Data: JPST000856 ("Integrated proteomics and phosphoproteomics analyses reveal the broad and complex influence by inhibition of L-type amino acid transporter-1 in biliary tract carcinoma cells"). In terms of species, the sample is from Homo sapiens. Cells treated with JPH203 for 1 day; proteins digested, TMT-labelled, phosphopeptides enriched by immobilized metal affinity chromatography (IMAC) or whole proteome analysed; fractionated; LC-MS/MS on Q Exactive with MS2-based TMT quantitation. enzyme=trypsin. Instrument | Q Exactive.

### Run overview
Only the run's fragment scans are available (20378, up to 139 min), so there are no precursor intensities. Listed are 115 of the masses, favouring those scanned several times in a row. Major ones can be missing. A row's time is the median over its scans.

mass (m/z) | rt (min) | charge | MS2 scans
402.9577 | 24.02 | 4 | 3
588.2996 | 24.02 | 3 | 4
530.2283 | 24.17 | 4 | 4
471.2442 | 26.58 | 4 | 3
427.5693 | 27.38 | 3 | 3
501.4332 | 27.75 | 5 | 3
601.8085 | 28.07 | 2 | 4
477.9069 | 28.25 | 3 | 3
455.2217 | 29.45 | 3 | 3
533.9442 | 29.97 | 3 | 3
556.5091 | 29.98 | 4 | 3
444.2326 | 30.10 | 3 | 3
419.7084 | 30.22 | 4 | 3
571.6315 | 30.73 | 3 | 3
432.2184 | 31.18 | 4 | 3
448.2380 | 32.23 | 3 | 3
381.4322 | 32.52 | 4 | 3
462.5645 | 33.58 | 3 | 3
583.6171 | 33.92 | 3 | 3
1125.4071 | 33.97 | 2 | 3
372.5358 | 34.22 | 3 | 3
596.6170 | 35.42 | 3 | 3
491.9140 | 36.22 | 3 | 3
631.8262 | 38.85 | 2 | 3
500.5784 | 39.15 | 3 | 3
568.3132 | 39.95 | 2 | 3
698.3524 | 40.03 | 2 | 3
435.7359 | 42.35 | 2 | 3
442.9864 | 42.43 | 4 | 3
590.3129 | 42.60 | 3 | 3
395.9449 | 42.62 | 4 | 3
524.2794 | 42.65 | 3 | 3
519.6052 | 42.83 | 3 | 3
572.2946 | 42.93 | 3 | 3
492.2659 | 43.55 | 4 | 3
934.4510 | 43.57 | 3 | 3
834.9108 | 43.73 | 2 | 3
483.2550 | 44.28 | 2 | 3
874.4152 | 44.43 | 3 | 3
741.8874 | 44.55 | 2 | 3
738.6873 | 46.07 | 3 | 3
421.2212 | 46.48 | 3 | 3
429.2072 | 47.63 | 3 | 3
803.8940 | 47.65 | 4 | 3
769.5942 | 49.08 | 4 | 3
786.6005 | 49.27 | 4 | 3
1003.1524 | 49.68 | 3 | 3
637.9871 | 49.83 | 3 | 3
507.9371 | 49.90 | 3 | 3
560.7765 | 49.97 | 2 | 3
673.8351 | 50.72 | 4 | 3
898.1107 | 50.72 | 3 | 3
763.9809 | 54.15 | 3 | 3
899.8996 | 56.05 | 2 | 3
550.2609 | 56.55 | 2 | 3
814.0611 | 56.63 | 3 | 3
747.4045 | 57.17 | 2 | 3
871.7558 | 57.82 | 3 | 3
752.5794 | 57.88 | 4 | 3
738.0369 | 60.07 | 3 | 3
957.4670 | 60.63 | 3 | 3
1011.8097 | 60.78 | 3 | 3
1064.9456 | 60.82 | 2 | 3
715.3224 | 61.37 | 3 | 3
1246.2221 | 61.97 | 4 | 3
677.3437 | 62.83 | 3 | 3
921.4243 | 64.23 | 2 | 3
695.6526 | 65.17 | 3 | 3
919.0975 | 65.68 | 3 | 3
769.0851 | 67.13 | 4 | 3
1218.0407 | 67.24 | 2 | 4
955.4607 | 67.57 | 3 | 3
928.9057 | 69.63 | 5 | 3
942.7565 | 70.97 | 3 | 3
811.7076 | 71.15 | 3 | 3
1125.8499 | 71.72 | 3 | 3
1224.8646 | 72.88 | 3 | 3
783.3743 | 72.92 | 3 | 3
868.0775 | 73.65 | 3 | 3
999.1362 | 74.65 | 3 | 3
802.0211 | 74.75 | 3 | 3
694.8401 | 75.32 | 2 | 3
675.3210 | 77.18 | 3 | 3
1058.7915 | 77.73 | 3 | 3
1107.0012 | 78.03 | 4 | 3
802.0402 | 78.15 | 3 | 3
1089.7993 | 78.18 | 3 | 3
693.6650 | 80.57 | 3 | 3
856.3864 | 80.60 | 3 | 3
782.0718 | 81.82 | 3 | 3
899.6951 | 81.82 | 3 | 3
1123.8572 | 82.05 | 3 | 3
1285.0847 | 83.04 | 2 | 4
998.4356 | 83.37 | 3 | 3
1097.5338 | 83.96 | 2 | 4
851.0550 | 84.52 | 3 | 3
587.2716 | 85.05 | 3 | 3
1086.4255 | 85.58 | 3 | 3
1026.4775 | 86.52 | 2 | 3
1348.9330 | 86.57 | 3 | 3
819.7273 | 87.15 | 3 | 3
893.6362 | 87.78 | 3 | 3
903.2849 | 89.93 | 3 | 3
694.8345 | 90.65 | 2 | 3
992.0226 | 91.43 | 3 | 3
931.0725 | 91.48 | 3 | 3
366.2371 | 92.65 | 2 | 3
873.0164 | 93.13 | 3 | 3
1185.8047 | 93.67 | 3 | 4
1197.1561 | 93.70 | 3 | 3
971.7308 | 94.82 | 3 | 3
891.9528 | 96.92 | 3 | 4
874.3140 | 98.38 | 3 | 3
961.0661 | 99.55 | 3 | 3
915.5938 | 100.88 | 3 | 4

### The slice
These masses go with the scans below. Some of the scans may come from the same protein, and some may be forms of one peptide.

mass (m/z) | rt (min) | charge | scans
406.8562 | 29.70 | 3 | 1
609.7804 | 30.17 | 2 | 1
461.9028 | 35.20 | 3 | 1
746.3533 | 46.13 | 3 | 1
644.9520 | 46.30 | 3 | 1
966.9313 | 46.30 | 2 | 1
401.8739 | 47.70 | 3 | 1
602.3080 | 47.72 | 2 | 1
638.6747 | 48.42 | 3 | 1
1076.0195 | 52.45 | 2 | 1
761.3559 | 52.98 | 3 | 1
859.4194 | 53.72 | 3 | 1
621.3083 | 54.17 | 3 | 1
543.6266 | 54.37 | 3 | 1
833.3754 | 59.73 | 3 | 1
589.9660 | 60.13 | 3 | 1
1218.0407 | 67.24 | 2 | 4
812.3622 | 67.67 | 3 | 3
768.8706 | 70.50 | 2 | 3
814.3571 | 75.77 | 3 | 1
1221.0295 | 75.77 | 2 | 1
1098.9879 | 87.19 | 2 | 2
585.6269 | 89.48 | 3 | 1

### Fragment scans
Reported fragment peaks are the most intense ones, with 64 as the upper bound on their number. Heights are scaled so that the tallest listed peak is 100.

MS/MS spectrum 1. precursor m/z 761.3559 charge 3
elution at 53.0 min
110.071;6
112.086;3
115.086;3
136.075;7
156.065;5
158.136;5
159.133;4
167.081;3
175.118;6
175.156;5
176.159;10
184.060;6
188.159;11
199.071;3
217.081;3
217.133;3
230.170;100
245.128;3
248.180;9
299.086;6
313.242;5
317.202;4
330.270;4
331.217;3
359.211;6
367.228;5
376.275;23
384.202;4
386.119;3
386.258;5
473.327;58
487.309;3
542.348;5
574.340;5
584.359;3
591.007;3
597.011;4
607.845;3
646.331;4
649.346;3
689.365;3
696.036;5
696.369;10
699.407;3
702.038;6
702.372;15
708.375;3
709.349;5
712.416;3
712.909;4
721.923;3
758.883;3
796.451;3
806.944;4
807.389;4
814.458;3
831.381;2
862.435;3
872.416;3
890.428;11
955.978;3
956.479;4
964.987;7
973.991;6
Potential peptides: no peptide assigned

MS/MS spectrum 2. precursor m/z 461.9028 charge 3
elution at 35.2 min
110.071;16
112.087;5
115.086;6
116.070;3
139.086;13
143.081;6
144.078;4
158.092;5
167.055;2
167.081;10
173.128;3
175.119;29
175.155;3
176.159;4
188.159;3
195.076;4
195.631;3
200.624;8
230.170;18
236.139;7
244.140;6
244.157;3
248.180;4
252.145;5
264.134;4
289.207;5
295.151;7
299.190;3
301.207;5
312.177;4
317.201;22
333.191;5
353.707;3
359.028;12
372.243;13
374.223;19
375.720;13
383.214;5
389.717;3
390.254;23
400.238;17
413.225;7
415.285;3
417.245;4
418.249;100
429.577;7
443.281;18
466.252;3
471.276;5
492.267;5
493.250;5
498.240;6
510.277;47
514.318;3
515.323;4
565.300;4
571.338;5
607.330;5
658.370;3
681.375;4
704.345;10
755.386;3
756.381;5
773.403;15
Potential peptides:
- [+229.1629]-AAAAGSLDRS[+79.9663]R - secure, 99%
Source protein: Inner nuclear membrane protein Man1 (LEMD3, Q9Y2U8)
Fragment assignments:
mz,ion
112.087,immonium R-NH3
158.092,y(1)-NH3
175.119,y(1)
200.624,y(3)-H3PO4++
230.170,intact tag
244.140,y(2)-H3PO4
301.207,b(1)
372.243,b(2)
400.238,y(3)-H3PO4
415.285,a(3)
443.281,b(3)
514.318,b(4)
571.338,b(5)
658.370,b(6)

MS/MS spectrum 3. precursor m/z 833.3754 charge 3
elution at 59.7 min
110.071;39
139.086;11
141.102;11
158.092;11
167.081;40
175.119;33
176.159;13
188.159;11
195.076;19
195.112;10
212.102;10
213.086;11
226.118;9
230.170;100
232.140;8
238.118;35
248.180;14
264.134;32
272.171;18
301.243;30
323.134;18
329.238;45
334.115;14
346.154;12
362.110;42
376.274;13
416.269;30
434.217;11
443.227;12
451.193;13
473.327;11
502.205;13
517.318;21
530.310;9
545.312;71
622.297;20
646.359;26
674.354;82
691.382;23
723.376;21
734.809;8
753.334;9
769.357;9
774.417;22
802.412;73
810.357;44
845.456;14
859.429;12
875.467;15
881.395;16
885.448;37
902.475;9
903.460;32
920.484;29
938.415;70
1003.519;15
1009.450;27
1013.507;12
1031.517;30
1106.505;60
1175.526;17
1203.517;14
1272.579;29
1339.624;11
Potential peptides:
- [+229.1629]-VSEEQTQPPS[+79.9663]PAGAGMSTAMGR - probable, 90%
Source protein: Gamma-interferon-inducible protein 16 (IFI16, Q16666)
Fragment assignments:
mz,ion
158.092,y(1)-NH3
175.119,y(1)
195.112,int PP
226.118,int QP
230.170,intact tag
232.140,y(2)
301.243,a(1)
329.238,b(1)
346.154,y(3)-NH3
362.110,int PPS[+79.9663]
416.269,b(2)
434.217,y(4)
517.318,a(3)
545.312,b(3)
622.297,y(6)
646.359,a(4)
674.354,b(4)
753.334,y(7)
774.417,a(5)
802.412,b(5)
810.357,y(8)
875.467,a(6)
881.395,y(9)
885.448,b(6)-H2O
903.460,b(6)
938.415,y(10)
1003.519,a(7)
1009.450,y(11)
1013.507,b(7)-H2O
1031.517,b(7)
1106.505,y(12)
1175.526,y(13)-H3PO4
1272.579,y(14)-H3PO4

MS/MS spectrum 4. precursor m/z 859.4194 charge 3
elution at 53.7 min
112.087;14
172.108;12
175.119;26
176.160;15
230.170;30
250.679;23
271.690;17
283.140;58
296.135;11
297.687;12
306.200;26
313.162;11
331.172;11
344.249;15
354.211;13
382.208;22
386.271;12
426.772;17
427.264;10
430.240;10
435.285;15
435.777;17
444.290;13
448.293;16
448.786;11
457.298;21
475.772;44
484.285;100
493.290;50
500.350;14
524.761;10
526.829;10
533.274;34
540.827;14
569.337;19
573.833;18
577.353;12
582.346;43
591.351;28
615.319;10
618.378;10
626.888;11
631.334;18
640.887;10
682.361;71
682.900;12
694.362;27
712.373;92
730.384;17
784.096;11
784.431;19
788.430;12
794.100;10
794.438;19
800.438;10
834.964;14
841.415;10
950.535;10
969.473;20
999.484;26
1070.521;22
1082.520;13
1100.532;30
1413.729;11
Potential peptides:
- [+229.1629]-RRS[+79.9663]IQDLTVTGTEPGQVSS[+79.9663]R - favoured, 65%
- [+229.1629]-RRS[+79.9663]IQDLTVTGTEPGQVS[+79.9663]SR - outside chance, 30%
Localization is not certain.
Source protein: Mitogen-activated protein kinase kinase kinase 7 (MAP3K7, O43318)
Fragment assignments, taking the likeliest candidate:
mz,ion
112.087,immonium R-NH3
175.119,y(1)
230.170,intact tag
271.690,b(2)++
283.140,int PGQ
306.200,b(3)-H3PO4++
331.172,y(3)-H3PO4
382.208,int PGQV
386.271,b(1)
426.772,b(5)-H3PO4++
430.240,y(4)-H3PO4
484.285,b(6)-H3PO4++
524.761,b(6)-NH3++
533.274,b(6)++
540.827,b(7)-H3PO4++
591.351,b(8)-H3PO4++
615.319,y(6)-H3PO4
631.334,b(8)-H2O++
640.887,b(9)-H3PO4++
712.373,y(7)-H3PO4
834.964,b(13)-H3PO4++
841.415,y(8)-H3PO4
999.484,y(10)-H3PO4
1100.532,y(11)-H3PO4
1413.729,y(14)-H3PO4

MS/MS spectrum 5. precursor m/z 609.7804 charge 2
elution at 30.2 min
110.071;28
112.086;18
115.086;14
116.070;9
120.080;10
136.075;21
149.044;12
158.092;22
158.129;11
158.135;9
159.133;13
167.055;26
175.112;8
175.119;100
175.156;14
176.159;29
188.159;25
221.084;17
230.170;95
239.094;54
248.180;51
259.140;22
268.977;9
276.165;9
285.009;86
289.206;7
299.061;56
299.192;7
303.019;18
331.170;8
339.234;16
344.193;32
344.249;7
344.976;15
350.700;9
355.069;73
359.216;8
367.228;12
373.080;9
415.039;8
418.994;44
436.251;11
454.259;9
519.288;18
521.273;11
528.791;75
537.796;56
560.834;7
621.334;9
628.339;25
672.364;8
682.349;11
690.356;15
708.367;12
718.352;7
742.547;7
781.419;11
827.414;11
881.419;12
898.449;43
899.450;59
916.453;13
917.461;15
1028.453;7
Potential peptides:
- [+229.1629]-HS[+79.9663]M[+15.9949]YVTR - uncertain, 50%
- [+229.1629]-HSM[+15.9949]Y[+79.9663]VTR - uncertain, 50%
Localization is not certain.
Source protein: Cyclin-dependent kinase-like 5 (CDKL5, O76039)
Fragment assignments, taking the likeliest candidate:
mz,ion
110.071,immonium H
112.086,immonium R-NH3
136.075,immonium Y
158.092,y(1)-NH3
175.119,y(1)
230.170,intact tag
259.140,y(2)-NH3
276.165,y(2)
339.234,a(1)
367.228,b(1)
436.251,b(2)-H3PO4
521.273,y(4)-NH3
621.334,y(5)-CH4SO

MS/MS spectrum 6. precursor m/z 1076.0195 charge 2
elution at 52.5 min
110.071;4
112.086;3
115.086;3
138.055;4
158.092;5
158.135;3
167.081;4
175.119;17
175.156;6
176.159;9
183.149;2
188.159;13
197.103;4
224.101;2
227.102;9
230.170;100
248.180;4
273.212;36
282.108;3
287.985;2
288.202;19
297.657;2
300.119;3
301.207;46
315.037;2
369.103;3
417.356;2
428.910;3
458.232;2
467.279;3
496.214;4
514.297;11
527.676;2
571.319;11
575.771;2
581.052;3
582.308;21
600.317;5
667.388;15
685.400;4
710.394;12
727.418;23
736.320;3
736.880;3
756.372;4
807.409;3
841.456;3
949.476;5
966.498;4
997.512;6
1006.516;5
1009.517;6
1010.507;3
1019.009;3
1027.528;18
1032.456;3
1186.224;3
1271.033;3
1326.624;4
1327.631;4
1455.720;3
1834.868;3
Potential peptides:
- [+229.1629]-APSDSSLGT[+79.9663]PSDGRPELR - uncertain, 45%
- [+229.1629]-APSDS[+79.9663]SLGTPSDGRPELR - outside chance, 25%
- [+229.1629]-APSDSS[+79.9663]LGTPSDGRPELR - outside chance, 15%
Localization is not certain.
Source protein: Cdc42-interacting protein 4 (TRIP10, Q15642)
Fragment assignments, taking the likeliest candidate:
mz,ion
112.086,immonium R-NH3
158.092,y(1)-NH3
175.119,y(1)
227.102,int PE
230.170,intact tag
273.212,a(1)
282.108,int PSD-H2O
288.202,y(2)
300.119,int PSD
301.207,b(1)
467.279,b(3)-H2O
514.297,y(4)
582.308,b(4)-H2O
600.317,b(4)
710.394,y(6)-NH3
727.418,y(6)
756.372,b(6)-H2O
1027.528,b(9)-H3PO4
1326.624,b(12)-H3PO4
1327.631,b(12)-H3PO4 M+1

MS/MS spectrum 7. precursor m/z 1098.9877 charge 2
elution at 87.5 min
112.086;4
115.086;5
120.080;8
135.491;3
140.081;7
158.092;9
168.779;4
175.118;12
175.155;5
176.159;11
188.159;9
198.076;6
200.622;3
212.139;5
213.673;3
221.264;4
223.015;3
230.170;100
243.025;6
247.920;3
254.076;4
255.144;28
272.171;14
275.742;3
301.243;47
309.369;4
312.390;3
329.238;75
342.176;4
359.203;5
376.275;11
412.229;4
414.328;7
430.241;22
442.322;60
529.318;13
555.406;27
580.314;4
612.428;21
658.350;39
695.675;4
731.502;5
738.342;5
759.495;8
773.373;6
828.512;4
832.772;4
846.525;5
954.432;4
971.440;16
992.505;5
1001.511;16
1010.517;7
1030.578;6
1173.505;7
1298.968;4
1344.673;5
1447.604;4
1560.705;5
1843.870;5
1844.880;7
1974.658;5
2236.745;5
Potential peptides:
- [+229.1629]-VLLGFS[+79.9663]SDES[+79.9663]DVEASPR - uncertain, 60%
- [+229.1629]-VLLGFSS[+79.9663]DES[+79.9663]DVEASPR - uncertain, 40%
Localization is not certain.
Source protein: Inner nuclear membrane protein Man1 (LEMD3, Q9Y2U8)
Fragment assignments, taking the likeliest candidate:
mz,ion
112.086,immonium R-NH3
120.080,immonium F
158.092,y(1)-NH3
175.118,y(1)
230.170,intact tag
255.144,y(2)-NH3
272.171,y(2)
301.243,a(1)
329.238,b(1)
342.176,y(3)-NH3
359.203,y(3)
412.229,y(4)-H2O
414.328,a(2)
430.241,y(4)
442.322,b(2)
555.406,b(3)
612.428,b(4)
658.350,y(6)
731.502,a(5)
759.495,b(5)
773.373,y(7)
828.512,b(6)-H3PO4
971.440,y(9)-H3PO4
1030.578,b(8)-H3PO4
1173.505,y(11)-H3PO4

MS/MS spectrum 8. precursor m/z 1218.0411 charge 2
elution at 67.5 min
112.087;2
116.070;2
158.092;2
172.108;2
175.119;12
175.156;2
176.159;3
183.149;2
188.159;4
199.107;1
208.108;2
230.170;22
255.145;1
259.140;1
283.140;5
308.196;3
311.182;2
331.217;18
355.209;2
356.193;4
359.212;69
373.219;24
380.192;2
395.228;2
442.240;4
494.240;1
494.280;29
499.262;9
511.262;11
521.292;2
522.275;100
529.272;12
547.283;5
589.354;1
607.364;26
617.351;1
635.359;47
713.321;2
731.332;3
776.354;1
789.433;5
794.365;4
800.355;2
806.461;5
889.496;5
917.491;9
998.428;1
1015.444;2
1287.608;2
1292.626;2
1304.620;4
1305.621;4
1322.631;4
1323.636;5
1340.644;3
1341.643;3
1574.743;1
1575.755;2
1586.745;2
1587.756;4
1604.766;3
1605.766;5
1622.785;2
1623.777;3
Potential peptides:
- [+229.1629]-EYIPGQPPLS[+79.9663]QSSDSS[+79.9663]PTR - uncertain, 40%
- [+229.1629]-EYIPGQPPLSQS[+79.9663]SDSS[+79.9663]PTR - outside chance, 35%
- [+229.1629]-EYIPGQPPLS[+79.9663]QSS[+79.9663]DSSPTR - outside chance, 5%
- [+229.1629]-EYIPGQPPLSQS[+79.9663]S[+79.9663]DSSPTR - outside chance, 5%
Localization is not certain.
Source protein: Bifunctional glutamate/proline--tRNA ligase (EPRS1, P07814)
Fragment assignments, taking the likeliest candidate:
mz,ion
112.087,immonium R-NH3
158.092,y(1)-NH3
175.119,y(1)
199.107,int PT
230.170,intact tag
259.140,y(2)-NH3
283.140,int PGQ
308.196,int PPL
331.217,a(1)
355.209,y(3)-H2O
356.193,y(3)-NH3
359.212,b(1)
373.219,y(3)
380.192,int PGQP
442.240,y(4)-H3PO4
494.280,a(2)
522.275,b(2)
529.272,y(5)-H3PO4
607.364,a(3)
617.351,b(3)-H2O
635.359,b(3)
731.332,y(7)-H3PO4
789.433,b(5)
889.496,a(6)
917.491,b(6)

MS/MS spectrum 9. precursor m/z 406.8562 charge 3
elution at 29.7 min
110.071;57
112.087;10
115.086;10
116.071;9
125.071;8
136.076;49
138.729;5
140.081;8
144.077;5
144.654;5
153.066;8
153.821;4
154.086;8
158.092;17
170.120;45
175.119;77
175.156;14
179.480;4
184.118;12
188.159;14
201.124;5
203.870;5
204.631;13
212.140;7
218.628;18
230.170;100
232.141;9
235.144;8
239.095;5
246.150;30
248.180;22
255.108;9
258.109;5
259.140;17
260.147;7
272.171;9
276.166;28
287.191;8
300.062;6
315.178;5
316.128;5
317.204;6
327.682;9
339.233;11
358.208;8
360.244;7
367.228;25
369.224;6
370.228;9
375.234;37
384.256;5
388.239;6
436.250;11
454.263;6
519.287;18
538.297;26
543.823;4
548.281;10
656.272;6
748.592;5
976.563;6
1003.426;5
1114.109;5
Potential peptides:
- [+229.1629]-HS[+79.9663]M[+15.9949]YVTR - secure, 99%
Source protein: Cyclin-dependent kinase-like 5 (CDKL5, O76039)
Fragment assignments:
mz,ion
110.071,immonium H
112.087,immonium R-NH3
136.076,immonium Y
158.092,y(1)-NH3
175.119,y(1)
184.118,b(1)++
201.124,int VT
218.628,b(2)-H3PO4++
230.170,intact tag
259.140,y(2)-NH3
276.166,y(2)
339.233,a(1)
358.208,y(3)-NH3
367.228,b(1)
375.234,y(3)
436.250,b(2)-H3PO4
538.297,y(4)

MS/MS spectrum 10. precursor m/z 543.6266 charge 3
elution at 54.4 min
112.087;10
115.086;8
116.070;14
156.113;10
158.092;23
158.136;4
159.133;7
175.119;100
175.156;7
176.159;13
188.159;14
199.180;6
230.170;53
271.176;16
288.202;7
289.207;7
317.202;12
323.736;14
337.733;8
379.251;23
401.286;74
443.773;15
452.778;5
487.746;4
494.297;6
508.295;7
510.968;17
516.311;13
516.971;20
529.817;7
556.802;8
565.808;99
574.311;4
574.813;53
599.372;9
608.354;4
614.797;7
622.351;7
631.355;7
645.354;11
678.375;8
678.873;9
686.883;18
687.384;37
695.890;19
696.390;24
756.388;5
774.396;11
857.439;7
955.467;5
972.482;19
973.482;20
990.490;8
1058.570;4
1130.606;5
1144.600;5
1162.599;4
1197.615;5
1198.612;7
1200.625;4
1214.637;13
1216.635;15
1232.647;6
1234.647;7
Potential peptides:
- [+229.1629]-SK[+229.1629]T[+79.9663]EEDILR - secure, 99%
Source protein: AP-1 complex-associated regulatory protein (AP1AR, Q63HQ0)
Fragment assignments:
mz,ion
112.087,immonium R-NH3
158.092,y(1)-NH3
175.119,y(1)
230.170,intact tag
271.176,y(2)-NH3
288.202,y(2)
289.207,a(1)
317.202,b(1)
337.733,b(2)++
379.251,b(3)-H3PO4++
401.286,y(3)
443.773,b(4)-H3PO4++
508.295,b(5)-H3PO4++
510.968,precursor-H3PO4+++
516.311,y(4)
565.808,b(6)-H3PO4++
614.797,b(6)++
622.351,b(7)-H3PO4++
645.354,y(5)
756.388,y(6)-H2O
774.396,y(6)
857.439,y(7)-H3PO4
1130.606,b(6)-H3PO4

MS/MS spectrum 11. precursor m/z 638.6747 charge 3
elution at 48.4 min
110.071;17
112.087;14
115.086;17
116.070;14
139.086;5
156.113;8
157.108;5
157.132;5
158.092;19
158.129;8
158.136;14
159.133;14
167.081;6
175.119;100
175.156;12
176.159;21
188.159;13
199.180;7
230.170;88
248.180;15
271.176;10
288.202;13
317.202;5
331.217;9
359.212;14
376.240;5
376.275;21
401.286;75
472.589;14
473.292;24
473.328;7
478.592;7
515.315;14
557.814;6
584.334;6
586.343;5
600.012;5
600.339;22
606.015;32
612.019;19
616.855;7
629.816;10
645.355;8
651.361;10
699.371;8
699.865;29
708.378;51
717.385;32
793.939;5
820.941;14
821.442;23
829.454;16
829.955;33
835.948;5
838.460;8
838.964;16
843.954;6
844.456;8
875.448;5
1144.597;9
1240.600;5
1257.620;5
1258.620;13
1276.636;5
Against scan 10, this peptide measures about 285.14 Da heavier. The peaks in common include that scan's y(1), y(2), y(3) and y(5).
Potential peptides:
- [+229.1629]-ERS[+79.9663]K[+229.1629]TEEDILR - secure, 99%
Source protein: AP-1 complex-associated regulatory protein (AP1AR, Q63HQ0)
Fragment assignments:
mz,ion
112.087,immonium R-NH3
157.108,y(1)-H2O
158.092,y(1)-NH3
175.119,y(1)
230.170,intact tag
271.176,y(2)-NH3
288.202,y(2)
331.217,a(1)
359.212,b(1)
401.286,y(3)
515.315,b(2)
584.334,b(3)-H3PO4
586.343,b(6)-H3PO4++
606.015,precursor-H3PO4+++
616.855,y(8)++
645.355,y(5)
651.361,y(9)-H3PO4++
708.378,b(8)-H3PO4++
875.448,y(7)

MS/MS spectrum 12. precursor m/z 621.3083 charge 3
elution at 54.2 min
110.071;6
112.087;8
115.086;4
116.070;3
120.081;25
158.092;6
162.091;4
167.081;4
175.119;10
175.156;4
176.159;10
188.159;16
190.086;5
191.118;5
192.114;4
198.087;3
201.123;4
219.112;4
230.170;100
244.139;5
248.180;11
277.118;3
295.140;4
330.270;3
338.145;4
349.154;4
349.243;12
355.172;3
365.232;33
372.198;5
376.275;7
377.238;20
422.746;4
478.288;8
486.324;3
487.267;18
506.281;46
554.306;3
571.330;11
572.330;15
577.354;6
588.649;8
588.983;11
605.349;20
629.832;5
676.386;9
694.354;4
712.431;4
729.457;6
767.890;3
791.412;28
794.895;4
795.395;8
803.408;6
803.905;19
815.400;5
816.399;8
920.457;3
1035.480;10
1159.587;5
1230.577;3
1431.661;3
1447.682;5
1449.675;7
Potential peptides:
- [+229.1629]-FEVADEDK[+229.1629]QS[+79.9663]R - secure, 99%
Source protein: Transmembrane protein 134 (TMEM134, Q9H6X4)
Fragment assignments:
mz,ion
112.087,immonium R-NH3
120.081,immonium F
158.092,y(1)-NH3
175.119,y(1)
230.170,intact tag
244.139,y(2)-H3PO4
349.243,a(1)
365.232,y(4)-H3PO4++
372.198,y(3)-H3PO4
377.238,b(1)
422.746,y(5)-H3PO4++
478.288,a(2)
486.324,int K[+229.1629]Q
487.267,y(6)-H3PO4++
506.281,b(2)
577.354,a(3)
588.649,precursor-H3PO4+++
588.983,precursor-H3PO4+++ M+1
605.349,b(3)
629.832,y(9)-H3PO4++
676.386,b(4)
694.354,y(10)-H3PO4++
729.457,y(4)-H3PO4
791.412,b(5)
920.457,b(6)
1035.480,b(7)
1159.587,y(8)-H3PO4

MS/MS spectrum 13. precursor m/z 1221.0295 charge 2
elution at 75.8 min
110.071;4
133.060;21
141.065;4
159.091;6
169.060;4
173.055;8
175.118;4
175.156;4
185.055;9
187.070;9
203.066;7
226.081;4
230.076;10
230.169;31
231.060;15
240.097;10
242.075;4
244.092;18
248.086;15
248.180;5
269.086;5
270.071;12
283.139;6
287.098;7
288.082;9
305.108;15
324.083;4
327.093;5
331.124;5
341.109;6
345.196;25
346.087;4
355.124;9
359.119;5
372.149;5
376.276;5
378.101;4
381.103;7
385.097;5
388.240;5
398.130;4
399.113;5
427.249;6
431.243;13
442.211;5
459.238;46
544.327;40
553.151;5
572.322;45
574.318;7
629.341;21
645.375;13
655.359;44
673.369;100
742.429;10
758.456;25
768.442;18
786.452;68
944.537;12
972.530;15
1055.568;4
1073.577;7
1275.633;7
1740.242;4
Potential peptides:
- [+229.1629]-DNLTLWTSDSAGEEC[+57.0215]DAAEGA - probable, 90%
Source protein: 14-3-3 protein theta (YWHAQ, P27348)
Fragment assignments:
mz,ion
159.091,immonium W
169.060,int GE-H2O
185.055,int SD-H2O
187.070,int GE
203.066,int SD
230.169,intact tag
331.124,int DSAG
345.196,b(1)
431.243,a(2)
442.211,b(2)-NH3
459.238,b(2)
544.327,a(3)
572.322,b(3)
645.375,a(4)
655.359,b(4)-H2O
673.369,b(4)
758.456,a(5)
768.442,b(5)-H2O
786.452,b(5)
944.537,a(6)
972.530,b(6)
1055.568,b(7)-H2O
1073.577,b(7)
1275.633,b(9)

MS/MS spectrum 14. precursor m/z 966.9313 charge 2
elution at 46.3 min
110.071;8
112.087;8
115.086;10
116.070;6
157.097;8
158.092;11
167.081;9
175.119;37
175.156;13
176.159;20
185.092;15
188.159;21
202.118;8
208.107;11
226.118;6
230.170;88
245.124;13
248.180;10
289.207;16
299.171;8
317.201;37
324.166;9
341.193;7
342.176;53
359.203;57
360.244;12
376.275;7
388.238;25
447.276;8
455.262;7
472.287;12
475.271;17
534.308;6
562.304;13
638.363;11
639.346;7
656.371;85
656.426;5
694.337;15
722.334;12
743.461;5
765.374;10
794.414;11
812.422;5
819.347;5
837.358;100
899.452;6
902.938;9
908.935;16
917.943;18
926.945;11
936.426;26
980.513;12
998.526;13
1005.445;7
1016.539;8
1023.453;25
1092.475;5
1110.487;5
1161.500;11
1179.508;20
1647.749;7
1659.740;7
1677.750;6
Potential peptides:
- [+229.1629]-SASSC[+57.0215]DVSSS[+79.9663]PSLPSR - probable, 95%
Source protein: GATOR1 complex protein DEPDC5 (DEPDC5, O75140)
Fragment assignments:
mz,ion
112.087,immonium R-NH3
157.097,int PS-CO
158.092,y(1)-NH3
167.081,int PS-H2O
175.119,y(1)
185.092,int PS
230.170,intact tag
245.124,y(2)-NH3
289.207,a(1)
317.201,b(1)
341.193,y(3)-H2O
342.176,y(3)-NH3
359.203,y(3)
360.244,a(2)
388.238,b(2)
447.276,a(3)
455.262,y(4)-NH3
472.287,y(4)
475.271,b(3)
534.308,a(4)
562.304,b(4)
638.363,y(6)-H2O
639.346,y(6)-NH3
656.371,y(6)
694.337,a(5)
722.334,b(5)
812.422,y(8)-H3PO4
819.347,b(6)-H2O
837.358,b(6)
899.452,y(9)-H3PO4
917.943,precursor-H3PO4++
936.426,b(7)
998.526,y(10)-H3PO4
1005.445,b(8)-H2O
1023.453,b(8)
1092.475,b(9)-H2O
1110.487,b(9)
1179.508,b(10)-H3PO4

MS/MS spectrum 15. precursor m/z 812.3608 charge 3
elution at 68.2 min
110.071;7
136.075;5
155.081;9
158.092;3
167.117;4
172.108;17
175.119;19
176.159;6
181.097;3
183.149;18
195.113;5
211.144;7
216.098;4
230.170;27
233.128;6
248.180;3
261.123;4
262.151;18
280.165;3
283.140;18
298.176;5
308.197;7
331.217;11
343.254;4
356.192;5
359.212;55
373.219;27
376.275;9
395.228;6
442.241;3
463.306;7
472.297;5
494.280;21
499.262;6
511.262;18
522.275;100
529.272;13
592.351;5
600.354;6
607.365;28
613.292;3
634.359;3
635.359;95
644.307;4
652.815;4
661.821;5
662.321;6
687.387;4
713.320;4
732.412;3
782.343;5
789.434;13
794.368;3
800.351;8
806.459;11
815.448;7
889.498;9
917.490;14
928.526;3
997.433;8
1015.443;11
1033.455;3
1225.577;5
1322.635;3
Potential peptides:
- [+229.1629]-EYIPGQPPLSQSS[+79.9663]DSS[+79.9663]PTR - uncertain, 40%
- [+229.1629]-EYIPGQPPLSQS[+79.9663]SDSS[+79.9663]PTR - outside chance, 35%
- [+229.1629]-EYIPGQPPLS[+79.9663]QSSDSS[+79.9663]PTR - outside chance, 15%
Localization is not certain.
Source protein: Bifunctional glutamate/proline--tRNA ligase (EPRS1, P07814)
Fragment assignments, taking the likeliest candidate:
mz,ion
136.075,immonium Y
155.081,int PG
158.092,y(1)-NH3
167.117,int PP-CO
175.119,y(1)
183.149,int IP-CO
195.113,int PP
211.144,int IP
216.098,int SQ
230.170,intact tag
280.165,int PLS-H2O
283.140,int PGQ
298.176,int PLS
308.197,int PPL
331.217,a(1)
356.192,y(3)-NH3
359.212,b(1)
373.219,y(3)
395.228,int PPLS
442.241,y(4)-H3PO4
494.280,a(2)
522.275,b(2)
529.272,y(5)-H3PO4
607.365,a(3)
635.359,b(3)
732.412,b(4)
789.434,b(5)
889.498,a(6)
917.490,b(6)

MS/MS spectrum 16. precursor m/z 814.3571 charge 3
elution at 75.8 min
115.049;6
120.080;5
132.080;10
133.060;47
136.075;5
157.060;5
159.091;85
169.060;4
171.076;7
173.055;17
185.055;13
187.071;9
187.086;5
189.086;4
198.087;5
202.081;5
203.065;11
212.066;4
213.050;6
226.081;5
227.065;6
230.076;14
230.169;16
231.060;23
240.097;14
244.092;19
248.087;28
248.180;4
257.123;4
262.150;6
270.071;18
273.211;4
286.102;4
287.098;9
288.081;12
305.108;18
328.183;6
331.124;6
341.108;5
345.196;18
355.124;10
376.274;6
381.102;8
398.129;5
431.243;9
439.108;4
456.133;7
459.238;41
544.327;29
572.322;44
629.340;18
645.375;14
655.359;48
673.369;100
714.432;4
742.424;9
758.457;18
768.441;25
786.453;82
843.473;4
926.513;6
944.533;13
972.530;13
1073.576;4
Same neutral mass as scan 13, in a different charge state and at about the same time. The peaks in common include that scan's b(1), b(2), b(3), b(4), b(5), b(6) and b(7).
Potential peptides:
- [+229.1629]-DNLTLWTSDSAGEEC[+57.0215]DAAEGA - probable, 90%
Source protein: 14-3-3 protein theta (YWHAQ, P27348)
Fragment assignments:
mz,ion
159.091,immonium W
169.060,int GE-H2O
171.076,int TS-H2O
185.055,int SD-H2O
187.071,int GE
189.086,int TS
203.065,int SD
230.169,intact tag
331.124,int DSAG
345.196,b(1)
431.243,a(2)
459.238,b(2)
544.327,a(3)
572.322,b(3)
645.375,a(4)
655.359,b(4)-H2O
673.369,b(4)
758.457,a(5)
768.441,b(5)-H2O
786.453,b(5)
944.533,a(6)
972.530,b(6)
1073.576,b(7)

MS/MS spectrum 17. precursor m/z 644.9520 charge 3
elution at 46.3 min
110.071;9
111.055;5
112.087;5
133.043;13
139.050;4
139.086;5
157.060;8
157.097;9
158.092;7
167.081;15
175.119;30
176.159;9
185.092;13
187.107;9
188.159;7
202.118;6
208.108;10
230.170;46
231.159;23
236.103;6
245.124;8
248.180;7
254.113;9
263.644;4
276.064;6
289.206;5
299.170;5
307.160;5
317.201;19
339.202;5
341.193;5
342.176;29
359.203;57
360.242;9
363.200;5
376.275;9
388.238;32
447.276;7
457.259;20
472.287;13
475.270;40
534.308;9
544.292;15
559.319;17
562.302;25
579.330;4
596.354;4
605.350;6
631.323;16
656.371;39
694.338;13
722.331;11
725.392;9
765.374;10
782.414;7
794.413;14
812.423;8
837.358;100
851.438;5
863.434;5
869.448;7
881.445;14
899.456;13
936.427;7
Same neutral mass as scan 14, at another charge and at about the same time. Recurring here: that scan's b(4), b(5), b(6), b(7), y(1), y(3), y(4) and y(6).
Potential peptides:
- [+229.1629]-SASSC[+57.0215]DVSSS[+79.9663]PSLPSR - probable, 95%
Source protein: GATOR1 complex protein DEPDC5 (DEPDC5, O75140)
Fragment assignments:
mz,ion
112.087,immonium R-NH3
133.043,immonium C(cam)
157.097,int PS-CO
158.092,y(1)-NH3
167.081,int PS-H2O
175.119,y(1)
185.092,int PS
187.107,int VS
230.170,intact tag
245.124,y(2)-NH3
276.064,int C[+57.0215]D
289.206,a(1)
317.201,b(1)
341.193,y(3)-H2O
342.176,y(3)-NH3
359.203,y(3)
360.242,a(2)
363.200,y(7)-H3PO4++
388.238,b(2)
447.276,a(3)
457.259,b(3)-H2O
472.287,y(4)
475.270,b(3)
534.308,a(4)
544.292,b(4)-H2O
559.319,y(5)
562.302,b(4)
656.371,y(6)
694.338,a(5)
722.331,b(5)
725.392,y(7)-H3PO4
812.423,y(8)-H3PO4
837.358,b(6)
899.456,y(9)-H3PO4
936.427,b(7)

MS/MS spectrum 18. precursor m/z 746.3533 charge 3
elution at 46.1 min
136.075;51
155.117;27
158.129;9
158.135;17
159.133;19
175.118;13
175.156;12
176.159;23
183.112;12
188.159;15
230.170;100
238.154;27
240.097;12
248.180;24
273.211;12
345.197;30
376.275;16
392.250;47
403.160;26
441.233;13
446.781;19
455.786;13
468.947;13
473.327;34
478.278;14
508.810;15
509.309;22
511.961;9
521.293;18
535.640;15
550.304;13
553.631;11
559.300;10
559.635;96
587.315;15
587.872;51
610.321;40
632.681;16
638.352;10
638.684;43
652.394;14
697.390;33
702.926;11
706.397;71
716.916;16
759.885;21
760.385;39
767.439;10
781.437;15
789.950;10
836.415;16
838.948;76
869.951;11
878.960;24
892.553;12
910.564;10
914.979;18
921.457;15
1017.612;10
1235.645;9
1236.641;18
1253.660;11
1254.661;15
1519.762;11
Potential peptides:
- [+229.1629]-DK[+229.1629]K[+229.1629]DEEEDM[+15.9949]S[+79.9663]LD - probable, 90%
Source protein: Proteasomal ubiquitin receptor ADRM1 (ADRM1, Q16186)
Fragment assignments:
mz,ion
230.170,intact tag
345.197,b(1)
587.872,b(4)++
652.394,b(5)++
716.916,b(6)++
781.437,b(7)++
838.948,b(8)++

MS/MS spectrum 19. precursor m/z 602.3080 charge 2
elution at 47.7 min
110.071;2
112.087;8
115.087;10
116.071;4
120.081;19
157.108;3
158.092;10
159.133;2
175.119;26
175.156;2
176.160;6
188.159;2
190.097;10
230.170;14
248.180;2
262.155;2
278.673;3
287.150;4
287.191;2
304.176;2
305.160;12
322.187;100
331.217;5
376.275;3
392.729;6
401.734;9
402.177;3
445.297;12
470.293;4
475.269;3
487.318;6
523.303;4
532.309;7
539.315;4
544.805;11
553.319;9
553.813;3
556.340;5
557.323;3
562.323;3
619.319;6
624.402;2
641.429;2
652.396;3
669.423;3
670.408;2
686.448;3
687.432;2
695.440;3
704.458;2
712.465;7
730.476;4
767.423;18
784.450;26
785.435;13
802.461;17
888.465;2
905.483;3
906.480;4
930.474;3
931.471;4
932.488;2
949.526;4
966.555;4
Potential peptides:
- [+229.1629]-TRS[+79.9663]LDFR - secure, 99%
Source protein: Rabenosyn-5 (RBSN, Q9H1K0)
Fragment assignments:
mz,ion
112.087,immonium R-NH3
120.081,immonium F
157.108,y(1)-H2O
158.092,y(1)-NH3
175.119,y(1)
230.170,intact tag
304.176,y(2)-H2O
305.160,y(2)-NH3
322.187,y(2)
331.217,b(1)
392.729,b(5)-H3PO4++
470.293,b(2)-NH3
487.318,b(2)
553.319,precursor-H3PO4++
556.340,b(3)-H3PO4
619.319,y(5)-H3PO4
669.423,b(4)-H3PO4
784.450,b(5)-H3PO4

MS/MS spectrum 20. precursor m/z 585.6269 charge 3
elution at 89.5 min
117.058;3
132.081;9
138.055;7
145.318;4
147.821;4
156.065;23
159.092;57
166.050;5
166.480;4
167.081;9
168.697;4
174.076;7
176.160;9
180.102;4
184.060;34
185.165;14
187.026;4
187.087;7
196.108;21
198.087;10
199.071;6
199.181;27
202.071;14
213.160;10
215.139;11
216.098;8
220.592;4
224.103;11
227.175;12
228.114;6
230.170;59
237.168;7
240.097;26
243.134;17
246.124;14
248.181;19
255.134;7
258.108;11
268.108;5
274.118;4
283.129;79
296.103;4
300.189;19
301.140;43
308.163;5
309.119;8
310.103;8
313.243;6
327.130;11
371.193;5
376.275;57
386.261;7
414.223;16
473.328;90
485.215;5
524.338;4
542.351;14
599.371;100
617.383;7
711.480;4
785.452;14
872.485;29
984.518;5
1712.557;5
Potential peptides:
- [+229.1629]-AS[+79.9663]PPRS[+79.9663]PAEPK[+229.1629] - uncertain, 60%
Source protein: Uncharacterized protein C6orf132 (C6orf132, Q5T0Z8), if the peptide is right
Fragment assignments:
mz,ion
230.170,intact tag
237.168,y(2)++
376.275,y(1)
473.328,y(2)

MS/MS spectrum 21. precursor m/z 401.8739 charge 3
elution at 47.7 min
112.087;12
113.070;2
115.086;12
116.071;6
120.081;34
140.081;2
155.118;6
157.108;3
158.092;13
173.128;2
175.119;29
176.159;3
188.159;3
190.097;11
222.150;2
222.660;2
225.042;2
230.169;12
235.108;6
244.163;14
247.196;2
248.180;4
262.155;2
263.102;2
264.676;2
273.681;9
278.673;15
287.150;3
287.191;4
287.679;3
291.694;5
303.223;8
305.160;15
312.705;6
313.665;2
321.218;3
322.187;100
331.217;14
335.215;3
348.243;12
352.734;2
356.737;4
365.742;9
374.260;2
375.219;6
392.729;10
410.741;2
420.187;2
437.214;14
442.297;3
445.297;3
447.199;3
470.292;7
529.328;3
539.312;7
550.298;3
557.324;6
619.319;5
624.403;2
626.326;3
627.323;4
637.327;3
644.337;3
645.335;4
The same neutral mass as scan 19, in a different charge state and at about the same time. The peaks in common include scan 19's b(1), y(1) and y(2).
Potential peptides:
- [+229.1629]-TRS[+79.9663]LDFR - secure, 99%
Source protein: Rabenosyn-5 (RBSN, Q9H1K0)
Fragment assignments:
mz,ion
112.087,immonium R-NH3
120.081,immonium F
157.108,y(1)-H2O
158.092,y(1)-NH3
175.119,y(1)
230.169,intact tag
235.108,int DF-CO
244.163,b(2)++
263.102,int DF
278.673,b(3)-H3PO4++
303.223,a(1)
305.160,y(2)-NH3
322.187,y(2)
331.217,b(1)
335.215,b(4)-H3PO4++
392.729,b(5)-H3PO4++
420.187,y(3)-NH3
437.214,y(3)
470.292,b(2)-NH3
550.298,y(4)
619.319,y(5)-H3PO4
626.326,a(3)

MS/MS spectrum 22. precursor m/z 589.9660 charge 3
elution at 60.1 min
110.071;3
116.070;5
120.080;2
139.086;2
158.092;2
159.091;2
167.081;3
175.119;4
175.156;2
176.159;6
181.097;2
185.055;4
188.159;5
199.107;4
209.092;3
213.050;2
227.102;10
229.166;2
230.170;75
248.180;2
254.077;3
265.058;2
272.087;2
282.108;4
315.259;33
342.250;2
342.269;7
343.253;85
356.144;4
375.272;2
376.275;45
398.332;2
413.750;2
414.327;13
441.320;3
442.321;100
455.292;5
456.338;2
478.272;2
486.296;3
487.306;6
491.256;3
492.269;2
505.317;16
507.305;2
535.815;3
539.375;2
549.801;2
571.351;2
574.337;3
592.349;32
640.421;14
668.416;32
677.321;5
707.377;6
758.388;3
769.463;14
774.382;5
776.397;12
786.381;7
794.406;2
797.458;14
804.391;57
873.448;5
Potential peptides:
- [+229.1629]-IVPEEPS[+79.9663]DSEK[+229.1629] - secure, 99%
Source protein: Protein phosphatase 1 regulatory subunit 15B (PPP1R15B, Q5SWA1)
Fragment assignments:
mz,ion
199.107,int PE-CO
209.092,int PE-H2O
227.102,int PE
230.170,intact tag
265.058,int PS[+79.9663]
315.259,a(1)
343.253,b(1)
356.144,int PEE
376.275,y(1)
414.327,a(2)
442.321,b(2)
487.306,y(2)-H2O
505.317,y(2)
539.375,b(3)
574.337,y(3)-H2O
592.349,y(3)
640.421,a(4)
668.416,b(4)
707.377,y(4)
769.463,a(5)
776.397,y(5)-H3PO4
797.458,b(5)
873.448,y(6)-H3PO4

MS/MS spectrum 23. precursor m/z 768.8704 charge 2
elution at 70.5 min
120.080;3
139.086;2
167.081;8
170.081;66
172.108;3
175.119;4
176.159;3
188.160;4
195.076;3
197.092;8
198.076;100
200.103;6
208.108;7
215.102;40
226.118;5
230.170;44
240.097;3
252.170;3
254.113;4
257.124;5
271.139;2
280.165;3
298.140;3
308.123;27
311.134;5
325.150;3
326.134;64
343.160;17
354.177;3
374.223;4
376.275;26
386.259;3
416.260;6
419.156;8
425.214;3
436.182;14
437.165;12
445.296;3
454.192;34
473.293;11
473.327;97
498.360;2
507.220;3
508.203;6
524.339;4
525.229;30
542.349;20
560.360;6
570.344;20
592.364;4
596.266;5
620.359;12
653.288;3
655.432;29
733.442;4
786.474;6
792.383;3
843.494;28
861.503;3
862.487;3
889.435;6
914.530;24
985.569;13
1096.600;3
Potential peptides:
- [+229.1629]-AGS[+79.9663]QS[+79.9663]FPPK[+229.1629] - probable, 90%
Source protein: NACHT, LRR and PYD domains-containing protein 9 (NLRP9, Q7RTR0)
Fragment assignments:
mz,ion
120.080,immonium F
230.170,intact tag
376.275,y(1)
473.327,y(2)
507.220,b(3)-H2O
525.229,b(3)
653.288,b(4)
786.474,y(5)-H3PO4
914.530,y(6)-H3PO4

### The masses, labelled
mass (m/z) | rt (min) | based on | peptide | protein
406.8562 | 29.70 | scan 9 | [+229.1629]-HS[+79.9663]M[+15.9949]YVTR | CDKL5
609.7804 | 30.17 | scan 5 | [+229.1629]-HS[+79.9663]M[+15.9949]YVTR (site uncertain) | CDKL5
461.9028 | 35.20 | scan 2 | [+229.1629]-AAAAGSLDRS[+79.9663]R | LEMD3
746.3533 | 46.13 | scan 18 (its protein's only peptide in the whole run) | [+229.1629]-DK[+229.1629]K[+229.1629]DEEEDM[+15.9949]S[+79.9663]LD | ADRM1 (rests on one peptide)
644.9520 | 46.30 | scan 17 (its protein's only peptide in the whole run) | [+229.1629]-SASSC[+57.0215]DVSSS[+79.9663]PSLPSR | DEPDC5 (rests on one peptide)
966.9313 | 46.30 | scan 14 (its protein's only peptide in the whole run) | [+229.1629]-SASSC[+57.0215]DVSSS[+79.9663]PSLPSR | DEPDC5 (rests on one peptide)
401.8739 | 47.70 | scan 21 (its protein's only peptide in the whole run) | [+229.1629]-TRS[+79.9663]LDFR | RBSN (rests on one peptide)
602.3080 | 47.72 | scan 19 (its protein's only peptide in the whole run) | [+229.1629]-TRS[+79.9663]LDFR | RBSN (rests on one peptide)
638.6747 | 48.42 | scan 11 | [+229.1629]-ERS[+79.9663]K[+229.1629]TEEDILR | AP1AR
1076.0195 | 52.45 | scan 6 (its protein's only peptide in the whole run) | [+229.1629]-APSDSSLGT[+79.9663]PSDGRPELR (site uncertain) | TRIP10 (rests on one peptide)
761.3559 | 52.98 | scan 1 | unassigned | -
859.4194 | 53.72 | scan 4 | [+229.1629]-RRS[+79.9663]IQDLTVTGTEPGQVSS[+79.9663]R (site uncertain) | MAP3K7
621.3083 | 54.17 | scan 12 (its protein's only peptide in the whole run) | [+229.1629]-FEVADEDK[+229.1629]QS[+79.9663]R | TMEM134 (rests on one peptide)
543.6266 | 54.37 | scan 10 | [+229.1629]-SK[+229.1629]T[+79.9663]EEDILR | AP1AR
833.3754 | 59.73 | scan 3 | [+229.1629]-VSEEQTQPPS[+79.9663]PAGAGMSTAMGR | IFI16
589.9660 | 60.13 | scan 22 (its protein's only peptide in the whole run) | [+229.1629]-IVPEEPS[+79.9663]DSEK[+229.1629] | PPP1R15B (rests on one peptide)
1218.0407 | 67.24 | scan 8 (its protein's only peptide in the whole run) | [+229.1629]-EYIPGQPPLS[+79.9663]QSSDSS[+79.9663]PTR (site uncertain) | EPRS1 (rests on one peptide)
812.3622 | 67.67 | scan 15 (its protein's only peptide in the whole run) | [+229.1629]-EYIPGQPPLSQSS[+79.9663]DSS[+79.9663]PTR (site uncertain) | EPRS1 (rests on one peptide)
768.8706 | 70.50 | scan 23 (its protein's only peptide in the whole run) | [+229.1629]-AGS[+79.9663]QS[+79.9663]FPPK[+229.1629] | NLRP9 (rests on one peptide)
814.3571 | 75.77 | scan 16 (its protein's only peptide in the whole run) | [+229.1629]-DNLTLWTSDSAGEEC[+57.0215]DAAEGA | YWHAQ (rests on one peptide)
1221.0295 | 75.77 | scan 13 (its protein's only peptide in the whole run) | [+229.1629]-DNLTLWTSDSAGEEC[+57.0215]DAAEGA | YWHAQ (rests on one peptide)
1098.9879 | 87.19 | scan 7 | [+229.1629]-VLLGFS[+79.9663]SDES[+79.9663]DVEASPR (site uncertain) | LEMD3
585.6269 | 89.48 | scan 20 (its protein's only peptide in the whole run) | [+229.1629]-AS[+79.9663]PPRS[+79.9663]PAEPK[+229.1629] (uncertain) | C6orf132, if the peptide is right (rests on one peptide)

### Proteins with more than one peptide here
- Scans 2 and 7: 2 peptides of Inner nuclear membrane protein Man1 (LEMD3, Q9Y2U8). These scans cover residues 135-151 and 322-332 of its 911 residues.
- Scans 10 and 11: 2 peptides of AP-1 complex-associated regulatory protein (AP1AR, Q63HQ0). These scans cover residues 224-234 of its 302 residues.